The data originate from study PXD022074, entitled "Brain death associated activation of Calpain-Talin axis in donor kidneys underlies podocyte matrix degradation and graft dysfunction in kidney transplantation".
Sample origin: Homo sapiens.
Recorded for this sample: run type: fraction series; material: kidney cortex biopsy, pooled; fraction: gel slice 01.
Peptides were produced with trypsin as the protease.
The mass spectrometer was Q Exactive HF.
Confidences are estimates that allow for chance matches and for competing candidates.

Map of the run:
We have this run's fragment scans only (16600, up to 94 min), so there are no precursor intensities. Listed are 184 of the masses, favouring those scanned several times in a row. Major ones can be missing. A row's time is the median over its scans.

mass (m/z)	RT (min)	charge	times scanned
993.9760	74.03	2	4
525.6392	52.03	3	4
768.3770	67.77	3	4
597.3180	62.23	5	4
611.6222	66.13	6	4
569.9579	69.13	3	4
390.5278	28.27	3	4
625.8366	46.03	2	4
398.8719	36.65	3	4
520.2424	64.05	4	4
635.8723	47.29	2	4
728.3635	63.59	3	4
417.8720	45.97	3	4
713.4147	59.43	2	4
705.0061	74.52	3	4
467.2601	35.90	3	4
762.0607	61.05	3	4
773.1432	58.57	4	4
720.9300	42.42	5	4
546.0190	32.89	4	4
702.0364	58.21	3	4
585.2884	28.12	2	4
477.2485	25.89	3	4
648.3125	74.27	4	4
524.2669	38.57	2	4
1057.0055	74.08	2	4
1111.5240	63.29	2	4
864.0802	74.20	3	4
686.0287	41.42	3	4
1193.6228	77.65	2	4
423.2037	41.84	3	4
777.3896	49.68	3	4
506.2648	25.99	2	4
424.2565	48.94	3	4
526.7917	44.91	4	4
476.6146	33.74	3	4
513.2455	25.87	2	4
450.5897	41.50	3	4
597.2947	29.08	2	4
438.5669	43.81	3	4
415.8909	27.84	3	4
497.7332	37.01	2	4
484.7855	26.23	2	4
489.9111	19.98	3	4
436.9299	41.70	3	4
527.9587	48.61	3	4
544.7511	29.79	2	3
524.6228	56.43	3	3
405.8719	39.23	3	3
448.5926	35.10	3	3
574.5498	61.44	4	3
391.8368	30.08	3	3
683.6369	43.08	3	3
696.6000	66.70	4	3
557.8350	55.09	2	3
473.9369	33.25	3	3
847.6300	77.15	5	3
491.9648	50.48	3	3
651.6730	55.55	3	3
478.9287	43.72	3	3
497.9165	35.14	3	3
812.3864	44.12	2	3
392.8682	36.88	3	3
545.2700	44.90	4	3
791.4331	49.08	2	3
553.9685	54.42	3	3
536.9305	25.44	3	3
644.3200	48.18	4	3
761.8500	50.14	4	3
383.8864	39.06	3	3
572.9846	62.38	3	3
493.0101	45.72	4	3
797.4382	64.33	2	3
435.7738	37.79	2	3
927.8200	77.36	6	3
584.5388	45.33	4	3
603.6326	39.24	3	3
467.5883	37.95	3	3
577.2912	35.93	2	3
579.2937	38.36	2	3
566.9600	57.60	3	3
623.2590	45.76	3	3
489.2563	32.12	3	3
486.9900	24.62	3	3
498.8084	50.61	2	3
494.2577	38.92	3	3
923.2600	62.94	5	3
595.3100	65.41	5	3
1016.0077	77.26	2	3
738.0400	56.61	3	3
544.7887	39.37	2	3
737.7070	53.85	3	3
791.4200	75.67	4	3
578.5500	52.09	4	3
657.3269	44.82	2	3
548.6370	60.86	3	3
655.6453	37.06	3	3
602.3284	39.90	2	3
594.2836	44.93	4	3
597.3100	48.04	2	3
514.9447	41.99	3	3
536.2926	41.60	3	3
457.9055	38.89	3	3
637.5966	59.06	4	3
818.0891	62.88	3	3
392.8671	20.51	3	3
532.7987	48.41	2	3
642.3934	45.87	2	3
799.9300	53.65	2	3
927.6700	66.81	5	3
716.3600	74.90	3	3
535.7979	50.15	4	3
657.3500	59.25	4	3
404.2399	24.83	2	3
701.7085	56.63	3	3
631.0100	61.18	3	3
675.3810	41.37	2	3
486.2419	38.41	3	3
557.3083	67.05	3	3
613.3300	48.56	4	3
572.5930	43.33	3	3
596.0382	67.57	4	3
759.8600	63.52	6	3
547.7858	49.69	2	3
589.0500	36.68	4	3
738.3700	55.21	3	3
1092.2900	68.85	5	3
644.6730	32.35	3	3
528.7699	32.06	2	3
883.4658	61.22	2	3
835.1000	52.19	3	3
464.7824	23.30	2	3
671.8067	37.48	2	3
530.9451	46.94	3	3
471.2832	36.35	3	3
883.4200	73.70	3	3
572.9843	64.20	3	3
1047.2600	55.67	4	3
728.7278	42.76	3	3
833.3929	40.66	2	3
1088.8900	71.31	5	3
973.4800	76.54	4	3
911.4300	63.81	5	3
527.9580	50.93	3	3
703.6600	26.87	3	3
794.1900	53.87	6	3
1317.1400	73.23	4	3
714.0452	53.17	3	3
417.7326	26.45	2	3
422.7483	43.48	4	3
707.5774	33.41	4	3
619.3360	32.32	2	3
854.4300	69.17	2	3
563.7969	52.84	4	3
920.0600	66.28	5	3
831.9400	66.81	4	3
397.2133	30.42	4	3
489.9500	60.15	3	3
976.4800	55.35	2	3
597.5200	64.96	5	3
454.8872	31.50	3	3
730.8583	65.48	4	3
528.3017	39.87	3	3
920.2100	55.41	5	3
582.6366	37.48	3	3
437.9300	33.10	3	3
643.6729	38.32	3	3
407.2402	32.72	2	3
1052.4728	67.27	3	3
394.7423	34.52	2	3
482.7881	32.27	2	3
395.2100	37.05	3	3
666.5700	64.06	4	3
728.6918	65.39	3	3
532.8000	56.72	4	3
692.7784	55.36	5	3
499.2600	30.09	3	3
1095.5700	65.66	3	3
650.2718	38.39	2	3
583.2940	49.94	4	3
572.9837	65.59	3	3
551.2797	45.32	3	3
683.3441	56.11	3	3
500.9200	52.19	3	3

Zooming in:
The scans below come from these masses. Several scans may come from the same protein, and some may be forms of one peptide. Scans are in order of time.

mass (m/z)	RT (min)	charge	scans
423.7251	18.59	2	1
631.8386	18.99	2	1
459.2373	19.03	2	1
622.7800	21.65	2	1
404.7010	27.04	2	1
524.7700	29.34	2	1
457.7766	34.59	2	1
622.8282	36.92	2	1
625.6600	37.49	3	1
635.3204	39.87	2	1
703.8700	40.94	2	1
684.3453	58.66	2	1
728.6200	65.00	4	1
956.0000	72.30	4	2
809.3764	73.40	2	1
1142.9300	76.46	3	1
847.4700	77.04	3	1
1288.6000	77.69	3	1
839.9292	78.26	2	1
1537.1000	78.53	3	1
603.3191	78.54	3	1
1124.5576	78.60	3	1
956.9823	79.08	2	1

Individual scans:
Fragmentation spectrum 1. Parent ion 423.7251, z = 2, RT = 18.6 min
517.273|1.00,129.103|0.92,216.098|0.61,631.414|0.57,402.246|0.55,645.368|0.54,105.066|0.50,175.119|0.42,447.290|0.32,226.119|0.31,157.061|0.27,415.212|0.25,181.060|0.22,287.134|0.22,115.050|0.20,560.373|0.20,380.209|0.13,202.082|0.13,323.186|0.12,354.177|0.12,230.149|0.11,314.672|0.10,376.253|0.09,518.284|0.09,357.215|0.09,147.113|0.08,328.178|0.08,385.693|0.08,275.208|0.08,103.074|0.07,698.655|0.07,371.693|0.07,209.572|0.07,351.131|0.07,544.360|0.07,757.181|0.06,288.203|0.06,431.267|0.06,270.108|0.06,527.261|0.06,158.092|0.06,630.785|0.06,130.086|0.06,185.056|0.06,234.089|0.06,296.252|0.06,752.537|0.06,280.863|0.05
Assignment: SNKDNLR (99%)
Matched peaks: y4 at 517.27 | y3 at 402.25 | y5 at 645.37 | y1 at 175.12 | p-NH3(2+) at 415.21 | y6(2+) at 380.21 | b2 at 202.08 | y5(2+) at 323.19 | y5-NH3(2+) at 314.67 | y6-NH3(2+) at 371.69 | y2 at 288.20 | y1-NH3 at 158.09 | b2-NH3 at 185.06

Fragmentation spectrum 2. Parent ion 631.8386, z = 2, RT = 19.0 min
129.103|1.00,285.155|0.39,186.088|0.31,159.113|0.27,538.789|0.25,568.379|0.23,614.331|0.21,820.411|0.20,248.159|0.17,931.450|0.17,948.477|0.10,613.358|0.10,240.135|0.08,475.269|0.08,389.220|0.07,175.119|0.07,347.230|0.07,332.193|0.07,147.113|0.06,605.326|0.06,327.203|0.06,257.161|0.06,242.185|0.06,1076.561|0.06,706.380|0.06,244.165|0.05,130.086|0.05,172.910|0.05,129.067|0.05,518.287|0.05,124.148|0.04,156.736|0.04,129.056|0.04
Assignment: SVKQNTSSVGQK (99%)
Matched peaks: y1-H2O at 129.10 | internal VGQ at 285.16 | a2 at 159.11 | y10(2+) at 538.79 | y8 at 820.41 | y9-NH3 at 931.45 | y9 at 948.48 | y3 at 332.19 | y1 at 147.11 | y6 at 605.33 | y2-H2O at 257.16 | y10 at 1076.56 | y7 at 706.38 | y1-NH3 at 130.09 | y5 at 518.29

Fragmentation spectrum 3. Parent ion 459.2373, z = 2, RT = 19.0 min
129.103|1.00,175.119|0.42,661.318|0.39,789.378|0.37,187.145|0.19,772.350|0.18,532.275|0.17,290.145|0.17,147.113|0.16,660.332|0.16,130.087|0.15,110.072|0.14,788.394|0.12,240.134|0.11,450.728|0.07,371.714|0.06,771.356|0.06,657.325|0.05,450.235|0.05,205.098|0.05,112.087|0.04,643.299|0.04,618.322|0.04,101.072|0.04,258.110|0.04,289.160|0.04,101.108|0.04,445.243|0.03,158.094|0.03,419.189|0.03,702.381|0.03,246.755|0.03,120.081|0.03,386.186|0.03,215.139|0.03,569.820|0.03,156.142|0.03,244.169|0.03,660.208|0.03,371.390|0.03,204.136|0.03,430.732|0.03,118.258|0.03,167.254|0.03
Assignment: KQEIEDR (99%)
Matched peaks: y1 at 175.12 | y5 at 661.32 | y6 at 789.38 | y6-NH3 at 772.35 | y4 at 532.28 | y2 at 290.15 | b2-NH3 at 240.13 | p-NH3(2+) at 450.73 | y6-H2O at 771.36 | p-H2O(2+) at 450.24 | Imm-R-NH3 at 112.09 | y5-H2O at 643.30 | Imm-Q at 101.07 | internal QE at 258.11 | a1 at 101.11 | y1-NH3 at 158.09 | y3 at 419.19 | y6-H2O(2+) at 386.19

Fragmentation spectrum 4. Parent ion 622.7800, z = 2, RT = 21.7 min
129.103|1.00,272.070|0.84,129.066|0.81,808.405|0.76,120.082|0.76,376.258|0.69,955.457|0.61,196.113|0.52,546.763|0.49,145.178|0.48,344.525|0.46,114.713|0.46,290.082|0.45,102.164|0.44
Assignment: EC[Carbamidomethyl]FESSETKK (90%)
Matched peaks: y1-H2O at 129.10 | b2-H2O at 272.07 | y7 at 808.41 | Imm-F at 120.08 | y3 at 376.26 | y8 at 955.46 | b2 at 290.08

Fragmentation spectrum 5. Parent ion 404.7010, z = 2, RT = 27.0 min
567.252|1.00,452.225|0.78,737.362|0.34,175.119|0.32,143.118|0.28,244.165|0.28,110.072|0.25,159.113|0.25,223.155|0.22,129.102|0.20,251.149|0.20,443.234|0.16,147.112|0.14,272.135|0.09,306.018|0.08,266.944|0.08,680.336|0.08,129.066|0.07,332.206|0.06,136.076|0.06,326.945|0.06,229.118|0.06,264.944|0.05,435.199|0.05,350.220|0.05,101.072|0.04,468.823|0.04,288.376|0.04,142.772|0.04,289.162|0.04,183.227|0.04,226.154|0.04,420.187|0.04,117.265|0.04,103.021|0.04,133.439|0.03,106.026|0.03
Assignment: AGLDYNR (99%)
Matched peaks: y4 at 567.25 | y3 at 452.23 | y6 at 737.36 | y1 at 175.12 | y2-NH3 at 272.14 | y5 at 680.34 | b2 at 129.07 | Imm-Y at 136.08 | internal LD at 229.12 | y3-NH3 at 435.20 | a2 at 101.07 | y2 at 289.16

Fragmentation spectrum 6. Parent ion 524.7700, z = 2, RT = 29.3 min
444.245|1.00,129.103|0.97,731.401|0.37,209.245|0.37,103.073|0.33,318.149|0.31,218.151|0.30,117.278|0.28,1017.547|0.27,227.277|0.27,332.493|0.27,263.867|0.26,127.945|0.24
Assignment: LGM[Oxidation]ISSPEAK (90%)
Matched peaks: y4 at 444.25 | y1-H2O at 129.10 | y7 at 731.40 | b3 at 318.15 | y2 at 218.15

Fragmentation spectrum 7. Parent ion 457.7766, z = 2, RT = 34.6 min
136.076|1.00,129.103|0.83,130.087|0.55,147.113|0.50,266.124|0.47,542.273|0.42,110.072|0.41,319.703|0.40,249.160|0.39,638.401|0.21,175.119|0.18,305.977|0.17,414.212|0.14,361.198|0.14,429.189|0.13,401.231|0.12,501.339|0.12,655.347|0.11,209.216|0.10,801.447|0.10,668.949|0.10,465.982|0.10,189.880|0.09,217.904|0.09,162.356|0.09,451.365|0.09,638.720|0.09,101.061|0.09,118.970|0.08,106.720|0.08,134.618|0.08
Assignment: LYHQLIK (99%)
Matched peaks: Imm-Y at 136.08 | y1-H2O at 129.10 | y1-NH3 at 130.09 | y1 at 147.11 | internal HQ at 266.12 | b4 at 542.27 | Imm-H at 110.07 | y5(2+) at 319.70 | a2 at 249.16 | y5 at 638.40 | b3 at 414.21 | internal YHQ at 429.19 | y6(2+) at 401.23 | y4 at 501.34 | b5 at 655.35 | y6 at 801.45

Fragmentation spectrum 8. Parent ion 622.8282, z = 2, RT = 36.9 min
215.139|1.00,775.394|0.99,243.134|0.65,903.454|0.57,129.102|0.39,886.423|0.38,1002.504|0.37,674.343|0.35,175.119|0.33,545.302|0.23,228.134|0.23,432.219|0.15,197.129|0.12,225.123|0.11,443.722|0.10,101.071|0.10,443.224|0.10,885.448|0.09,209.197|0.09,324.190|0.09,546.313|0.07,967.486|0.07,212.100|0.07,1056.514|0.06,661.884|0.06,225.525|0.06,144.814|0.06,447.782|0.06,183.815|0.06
Assignment: ELVQTEIQER (99%)
Matched peaks: a2 at 215.14 | y6 at 775.39 | b2 at 243.13 | y7 at 903.45 | y7-NH3 at 886.42 | y5 at 674.34 | y1 at 175.12 | y4 at 545.30 | internal VQ at 228.13 | y3 at 432.22 | b2-H2O at 225.12 | y7-NH3(2+) at 443.72 | Imm-Q at 101.07 | y7-H2O(2+) at 443.22 | y7-H2O at 885.45 | b3-H2O at 324.19

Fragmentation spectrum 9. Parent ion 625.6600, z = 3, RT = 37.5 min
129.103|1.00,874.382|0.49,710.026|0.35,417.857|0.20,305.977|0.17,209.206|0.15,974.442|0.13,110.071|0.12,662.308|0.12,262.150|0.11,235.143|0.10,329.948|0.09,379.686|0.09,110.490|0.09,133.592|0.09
Assignment: KMTEVVLKAPDSSPESR with an M+1 precursor (60%); alternatively none of these (40%)
Matched peaks: y8 at 874.38 | y6 at 662.31 | y2 at 262.15

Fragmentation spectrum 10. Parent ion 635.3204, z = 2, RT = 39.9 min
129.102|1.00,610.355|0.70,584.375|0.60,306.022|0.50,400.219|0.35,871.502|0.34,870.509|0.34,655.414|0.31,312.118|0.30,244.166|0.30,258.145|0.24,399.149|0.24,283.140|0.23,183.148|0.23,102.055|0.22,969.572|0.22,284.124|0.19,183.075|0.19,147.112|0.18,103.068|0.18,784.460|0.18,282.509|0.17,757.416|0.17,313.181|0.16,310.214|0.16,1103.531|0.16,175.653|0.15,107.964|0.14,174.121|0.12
Assignment: [Gln->pyro-Glu]-QAESSEAPLVQK (99%)
Matched peaks: y1-H2O at 129.10 | y5 at 584.38 | y6 at 655.41 | b3 at 312.12 | y2-NH3 at 258.15 | b4 at 399.15 | Imm-E at 102.06 | a3 at 284.12 | b2 at 183.08 | y1 at 147.11 | y7 at 784.46 | internal PLV at 310.21
Probable co-eluting peptide: DGKVIFPAPTPK/2 at m/z 635.36, with y2 at 244.17 | b4 at 400.22 | y6 at 610.36 | y8 at 870.51 | y9 at 969.57

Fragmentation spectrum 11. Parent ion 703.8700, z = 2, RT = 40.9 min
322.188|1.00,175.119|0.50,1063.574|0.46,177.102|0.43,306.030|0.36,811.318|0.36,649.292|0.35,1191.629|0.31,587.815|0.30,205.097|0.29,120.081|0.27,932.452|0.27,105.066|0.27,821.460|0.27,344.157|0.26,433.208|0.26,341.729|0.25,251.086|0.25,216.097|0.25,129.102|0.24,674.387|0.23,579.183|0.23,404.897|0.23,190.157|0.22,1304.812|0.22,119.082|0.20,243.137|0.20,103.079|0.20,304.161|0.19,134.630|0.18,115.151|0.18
Assignment: SQQLEFKLEER (99%)
Matched peaks: y1 at 175.12 | y8 at 1063.57 | y9 at 1191.63 | y9-NH3(2+) at 587.82 | Imm-F at 120.08 | y6 at 821.46 | b3 at 344.16 | y3 at 433.21 | b2 at 216.10 | y5 at 674.39 | y2 at 304.16

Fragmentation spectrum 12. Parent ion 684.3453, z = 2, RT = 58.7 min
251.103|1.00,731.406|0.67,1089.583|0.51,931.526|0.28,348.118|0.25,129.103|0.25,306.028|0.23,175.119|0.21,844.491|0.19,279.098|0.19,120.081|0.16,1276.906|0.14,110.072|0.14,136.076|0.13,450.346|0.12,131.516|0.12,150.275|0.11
Assignment: DYSASINSLLER (90%)
Matched peaks: a2 at 251.10 | y6 at 731.41 | y10 at 1089.58 | y8 at 931.53 | b3-H2O at 348.12 | y1 at 175.12 | y7 at 844.49 | b2 at 279.10 | Imm-Y at 136.08

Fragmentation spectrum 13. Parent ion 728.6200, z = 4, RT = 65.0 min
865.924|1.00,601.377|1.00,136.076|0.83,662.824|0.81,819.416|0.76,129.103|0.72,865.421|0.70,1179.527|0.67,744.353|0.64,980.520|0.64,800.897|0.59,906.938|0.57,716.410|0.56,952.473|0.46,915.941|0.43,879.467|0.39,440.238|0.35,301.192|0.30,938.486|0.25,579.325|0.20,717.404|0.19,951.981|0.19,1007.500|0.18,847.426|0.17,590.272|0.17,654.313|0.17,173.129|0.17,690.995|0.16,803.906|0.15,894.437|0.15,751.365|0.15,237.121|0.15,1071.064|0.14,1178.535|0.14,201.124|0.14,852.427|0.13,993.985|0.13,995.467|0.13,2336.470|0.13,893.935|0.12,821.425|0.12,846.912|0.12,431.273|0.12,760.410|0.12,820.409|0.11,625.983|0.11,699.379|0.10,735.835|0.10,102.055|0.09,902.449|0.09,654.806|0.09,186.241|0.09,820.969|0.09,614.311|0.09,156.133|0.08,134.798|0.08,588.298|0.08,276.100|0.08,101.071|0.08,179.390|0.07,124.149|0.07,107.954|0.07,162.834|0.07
Assignment: unidentified

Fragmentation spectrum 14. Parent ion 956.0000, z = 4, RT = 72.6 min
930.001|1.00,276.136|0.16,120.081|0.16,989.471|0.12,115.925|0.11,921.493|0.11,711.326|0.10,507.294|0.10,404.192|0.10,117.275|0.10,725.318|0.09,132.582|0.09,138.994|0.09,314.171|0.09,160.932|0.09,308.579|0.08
Assignment: FQQLANISM[Oxidation]SGNNLAEILPPALQDIKELQHDVQK with an M+2 precursor (40%); alternatively FQQLANISM[Oxidation]SGNN[Deamidated]LAEILPPALQDIKELQHDVQK with an M+1 precursor (5%); alternatively FQQLANISM[Oxidation]SGN[Deamidated]NLAEILPPALQDIKELQHDVQK with an M+1 precursor (5%); alternatively FQQLAN[Deamidated]ISM[Oxidation]SGNNLAEILPPALQDIKELQHDVQK with an M+1 precursor (5%); alternatively none of these (45%)
Either deamidation, or the instrument picked a heavier isotope.
Matched peaks, taking the likeliest candidate: y16(2+) at 930.00 | b2 at 276.14 | Imm-F at 120.08 | y16-NH3(2+) at 921.49 | internal PPALQ at 507.29 | b3 at 404.19 | internal LAE at 314.17

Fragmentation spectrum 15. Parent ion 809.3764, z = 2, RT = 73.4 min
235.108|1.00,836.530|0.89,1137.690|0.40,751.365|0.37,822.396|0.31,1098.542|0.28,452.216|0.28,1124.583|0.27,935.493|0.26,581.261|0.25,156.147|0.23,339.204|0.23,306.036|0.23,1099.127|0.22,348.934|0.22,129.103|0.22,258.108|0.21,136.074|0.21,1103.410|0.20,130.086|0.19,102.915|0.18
Assignment: DFQEYLAAVESSMK (90%)
Matched peaks: a2 at 235.11 | y7 at 751.37 | y8 at 822.40 | y10 at 1098.54 | y4 at 452.22 | y9 at 935.49 | y5 at 581.26 | y1-H2O at 129.10 | internal QE at 258.11 | Imm-Y at 136.07 | y1-NH3 at 130.09

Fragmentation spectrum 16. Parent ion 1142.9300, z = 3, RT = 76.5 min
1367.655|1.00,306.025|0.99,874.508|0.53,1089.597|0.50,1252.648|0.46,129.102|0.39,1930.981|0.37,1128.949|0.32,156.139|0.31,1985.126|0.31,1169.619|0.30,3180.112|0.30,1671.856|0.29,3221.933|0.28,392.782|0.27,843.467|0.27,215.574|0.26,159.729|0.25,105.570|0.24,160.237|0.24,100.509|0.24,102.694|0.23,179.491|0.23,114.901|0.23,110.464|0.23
Assignment: FSLASVLRPLQEESIMEKDYSASINSLLER with an M+1 precursor (55%); alternatively none of these (45%)
Matched peaks: y12 at 1367.66 | b8 at 874.51 | y10 at 1089.60 | y11 at 1252.65 | b17 at 1930.98

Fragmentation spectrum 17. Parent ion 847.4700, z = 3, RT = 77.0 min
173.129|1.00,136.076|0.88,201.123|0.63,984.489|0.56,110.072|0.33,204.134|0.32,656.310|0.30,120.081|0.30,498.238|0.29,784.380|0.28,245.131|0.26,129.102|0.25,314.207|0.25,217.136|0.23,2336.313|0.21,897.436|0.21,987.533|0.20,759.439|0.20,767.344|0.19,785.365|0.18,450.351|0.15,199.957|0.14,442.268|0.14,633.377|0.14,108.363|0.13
Assignment: SILTTLIQKEESVISLQASYMGK with an M+1 precursor (90%)
Matched peaks: a2 at 173.13 | Imm-Y at 136.08 | b2 at 201.12 | y9 at 984.49 | y2 at 204.13 | y6 at 656.31 | y4 at 498.24 | y7 at 784.38 | y1-H2O at 129.10 | b3 at 314.21 | y8 at 897.44 | y7-NH3 at 767.34 | internal ISLQ at 442.27

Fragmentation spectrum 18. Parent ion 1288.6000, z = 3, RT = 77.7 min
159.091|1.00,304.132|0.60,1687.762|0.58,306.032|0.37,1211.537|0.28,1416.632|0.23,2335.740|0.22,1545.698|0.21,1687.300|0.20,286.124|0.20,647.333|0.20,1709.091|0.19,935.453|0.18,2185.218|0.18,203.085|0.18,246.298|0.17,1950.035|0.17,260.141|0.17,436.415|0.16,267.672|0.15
Assignment: AMTWPGENTNLLLEC[Carbamidomethyl]FDNLQVC[Carbamidomethyl]LEHTQ[Deamidated]AAAVC[Carbamidomethyl]R with an M+1 precursor (40%); alternatively AMTWPGENTNLLLEC[Carbamidomethyl]FDN[Deamidated]LQVC[Carbamidomethyl]LEHTQAAAVC[Carbamidomethyl]R with an M+1 precursor (5%); alternatively AMTWPGENTN[Deamidated]LLLEC[Carbamidomethyl]FDNLQVC[Carbamidomethyl]LEHTQAAAVC[Carbamidomethyl]R with an M+1 precursor (5%); alternatively AMTWPGEN[Deamidated]TNLLLEC[Carbamidomethyl]FDNLQVC[Carbamidomethyl]LEHTQAAAVC[Carbamidomethyl]R with an M+1 precursor (5%); alternatively none of these (45%)
Matched peaks, taking the likeliest candidate: Imm-W at 159.09 | b3 at 304.13 | y20(2+) at 1211.54 | y12 at 1416.63 | y26(2+) at 1545.70 | y29(2+) at 1687.30 | b3-H2O at 286.12 | y6 at 647.33 | b2 at 203.09

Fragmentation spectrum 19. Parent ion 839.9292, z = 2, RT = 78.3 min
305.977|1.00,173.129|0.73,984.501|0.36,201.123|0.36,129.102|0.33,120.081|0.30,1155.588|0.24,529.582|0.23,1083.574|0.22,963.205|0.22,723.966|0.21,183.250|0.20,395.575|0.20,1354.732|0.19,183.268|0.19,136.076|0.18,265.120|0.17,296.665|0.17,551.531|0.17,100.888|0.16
Assignment: SIMTYVAQFLQYSK (60%); alternatively none of these (40%)
Matched peaks: a2 at 173.13 | y8 at 984.50 | b2 at 201.12 | y1-H2O at 129.10 | Imm-F at 120.08 | y9 at 1083.57 | Imm-Y at 136.08

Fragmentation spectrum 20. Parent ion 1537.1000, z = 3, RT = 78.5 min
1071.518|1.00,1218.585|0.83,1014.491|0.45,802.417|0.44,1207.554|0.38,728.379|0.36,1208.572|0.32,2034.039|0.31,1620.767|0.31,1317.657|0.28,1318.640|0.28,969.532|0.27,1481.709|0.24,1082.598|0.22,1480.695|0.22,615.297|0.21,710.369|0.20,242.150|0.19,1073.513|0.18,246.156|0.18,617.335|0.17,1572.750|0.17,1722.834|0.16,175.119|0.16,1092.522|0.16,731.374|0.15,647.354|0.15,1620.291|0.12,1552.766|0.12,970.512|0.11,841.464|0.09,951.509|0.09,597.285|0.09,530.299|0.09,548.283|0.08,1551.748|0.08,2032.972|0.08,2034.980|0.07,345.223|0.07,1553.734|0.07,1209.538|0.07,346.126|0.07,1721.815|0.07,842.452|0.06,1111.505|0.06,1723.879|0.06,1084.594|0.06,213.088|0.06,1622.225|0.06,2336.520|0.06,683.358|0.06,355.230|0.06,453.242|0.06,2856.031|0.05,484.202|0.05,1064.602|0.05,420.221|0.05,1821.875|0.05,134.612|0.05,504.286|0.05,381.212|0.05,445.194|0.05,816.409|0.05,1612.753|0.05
Assignment: no confident match

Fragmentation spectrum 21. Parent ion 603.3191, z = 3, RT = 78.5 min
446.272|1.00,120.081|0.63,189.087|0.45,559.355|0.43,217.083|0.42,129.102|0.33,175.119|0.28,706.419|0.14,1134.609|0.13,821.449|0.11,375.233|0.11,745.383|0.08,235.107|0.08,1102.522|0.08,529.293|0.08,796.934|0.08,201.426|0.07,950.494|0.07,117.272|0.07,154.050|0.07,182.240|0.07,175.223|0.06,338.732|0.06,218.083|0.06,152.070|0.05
Assignment: SEDTLKALEDFLASLR (99%)
Matched peaks: y4 at 446.27 | Imm-F at 120.08 | a2 at 189.09 | y5 at 559.36 | b2 at 217.08 | y1 at 175.12 | y6 at 706.42 | y10 at 1134.61 | y7 at 821.45 | y3 at 375.23 | b7 at 745.38 | b10 at 1102.52 | y8 at 950.49

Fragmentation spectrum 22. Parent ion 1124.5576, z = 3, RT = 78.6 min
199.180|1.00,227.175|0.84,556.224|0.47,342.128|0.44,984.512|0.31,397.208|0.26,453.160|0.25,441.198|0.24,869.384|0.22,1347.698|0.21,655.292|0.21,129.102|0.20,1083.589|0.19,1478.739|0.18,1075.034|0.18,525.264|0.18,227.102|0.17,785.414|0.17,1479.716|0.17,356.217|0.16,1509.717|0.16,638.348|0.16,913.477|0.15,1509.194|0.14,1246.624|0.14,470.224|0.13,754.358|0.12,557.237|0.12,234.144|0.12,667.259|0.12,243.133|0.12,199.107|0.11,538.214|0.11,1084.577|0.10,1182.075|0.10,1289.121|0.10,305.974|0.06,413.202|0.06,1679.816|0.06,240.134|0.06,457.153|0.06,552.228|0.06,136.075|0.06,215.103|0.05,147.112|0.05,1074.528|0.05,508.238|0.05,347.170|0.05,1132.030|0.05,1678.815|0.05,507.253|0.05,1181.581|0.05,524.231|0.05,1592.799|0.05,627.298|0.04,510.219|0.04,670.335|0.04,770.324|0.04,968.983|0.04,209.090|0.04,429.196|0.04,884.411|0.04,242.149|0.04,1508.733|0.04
Assignment: LLEPEDVDVVDPDEKSIMTYVAQFLQYSK (99%)
Matched peaks: a2 at 199.18 | b2 at 227.18 | internal PEDVD at 556.22 | internal PED at 342.13 | y8 at 984.51 | y3 at 397.21 | internal PEDV at 441.20 | y11 at 1347.70 | internal PEDVDV at 655.29 | y1-H2O at 129.10 | y9 at 1083.59 | y12 at 1478.74 | y4 at 525.26 | internal EP at 227.10 | y6 at 785.41 | b26-NH3(2+) at 1479.72 | b3 at 356.22 | y5 at 638.35 | y7 at 913.48 | y10 at 1246.62 | internal PDEK at 470.22 | y2 at 234.14 | internal LE at 243.13 | y3(2+) at 199.11 | y20(2+) 13C at 1182.08 | internal DPDE at 457.15 | Imm-Y at 136.08 | internal DV at 215.10 | y1 at 147.11 | y18(2+) at 1074.53 | y4-NH3 at 508.24 | internal AQF at 347.17 | y19(2+) at 1132.03 | y4-H2O at 507.25 | y20(2+) at 1181.58 | internal PDEKSI at 670.34 | internal EP-H2O at 209.09 | internal DVDV at 429.20 | internal LQ at 242.15 | y26(2+) at 1508.73

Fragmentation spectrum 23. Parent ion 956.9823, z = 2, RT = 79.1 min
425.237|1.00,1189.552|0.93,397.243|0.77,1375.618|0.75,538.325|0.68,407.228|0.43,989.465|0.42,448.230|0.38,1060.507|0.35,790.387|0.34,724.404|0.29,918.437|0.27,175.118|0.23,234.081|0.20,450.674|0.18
Assignment: [Gln->pyro-Glu]-QLSLLWEAAQGAVDSWR (99%)
Matched peaks: b4 at 425.24 | y11 at 1189.55 | a4 at 397.24 | y12 at 1375.62 | b5 at 538.33 | b4-H2O at 407.23 | y9 at 989.47 | y3 at 448.23 | y10 at 1060.51 | y7 at 790.39 | b6 at 724.40 | y8 at 918.44 | y1 at 175.12

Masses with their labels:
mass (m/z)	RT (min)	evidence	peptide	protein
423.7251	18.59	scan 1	SNKDNLR	SYNE2
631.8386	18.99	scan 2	SVKQNTSSVGQK	SYNE2
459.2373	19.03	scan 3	KQEIEDR	SYNE2 (or a close relative)
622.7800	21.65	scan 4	EC[Carbamidomethyl]FESSETKK	SYNE2
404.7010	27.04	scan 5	AGLDYNR	SYNE2
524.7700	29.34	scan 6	LGM[Oxidation]ISSPEAK	SYNE2
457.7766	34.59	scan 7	LYHQLIK	SYNE2
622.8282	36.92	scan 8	ELVQTEIQER	SYNE2
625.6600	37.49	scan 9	KMTEVVLKAPDSSPESR with an M+1 precursor (uncertain)	SYNE2, if the peptide is right
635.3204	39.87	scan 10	[Gln->pyro-Glu]-QAESSEAPLVQK	SYNE2
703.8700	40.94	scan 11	SQQLEFKLEER	SYNE2
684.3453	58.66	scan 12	DYSASINSLLER	SYNE2
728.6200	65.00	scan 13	not assigned	-
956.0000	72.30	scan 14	FQQLANISM[Oxidation]SGNNLAEILPPALQDIKELQHDVQK with an M+2 precursor (only a guess)	SYNE2, if the peptide is right
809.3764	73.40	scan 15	DFQEYLAAVESSMK	SYNE2
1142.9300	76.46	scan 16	FSLASVLRPLQEESIMEKDYSASINSLLER with an M+1 precursor (uncertain)	SYNE2, if the peptide is right
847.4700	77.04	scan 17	SILTTLIQKEESVISLQASYMGK with an M+1 precursor	SYNE2
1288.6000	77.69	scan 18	AMTWPGENTNLLLEC[Carbamidomethyl]FDNLQVC[Carbamidomethyl]LEHTQ[Deamidated]AAAVC[Carbamidomethyl]R with an M+1 precursor (only a guess)	SYNE2, if the peptide is right
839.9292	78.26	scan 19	SIMTYVAQFLQYSK (uncertain)	SYNE2, if the peptide is right
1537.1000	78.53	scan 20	not assigned	-
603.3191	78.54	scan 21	SEDTLKALEDFLASLR	SYNE2
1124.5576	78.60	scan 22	LLEPEDVDVVDPDEKSIMTYVAQFLQYSK	SYNE2
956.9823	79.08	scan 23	[Gln->pyro-Glu]-QLSLLWEAAQGAVDSWR	SYNE2

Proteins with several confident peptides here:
- Scans 1, 2, 3, 4, 5, 6, 7, 8, 10, 11, 12, 15, 17, 21, 22 and 23: 16 peptides of Nesprin-2 (SYNE2, Q8WXH0). These scans cover residues 237-243, 258-286, 1107-1118, 1318-1333, 1545-1567, 1860-1869, 2103-2114, 2315-2326, 2524-2537, 2826-2836, 3317-3326, 3576-3585, 4630-4636, 4645-4651, 5909-5915 and 6637-6653 of its 6885 residues. 1 of the peptides could also come from a close relative. Scans 9, 14, 16, 18 and 19 may belong here too.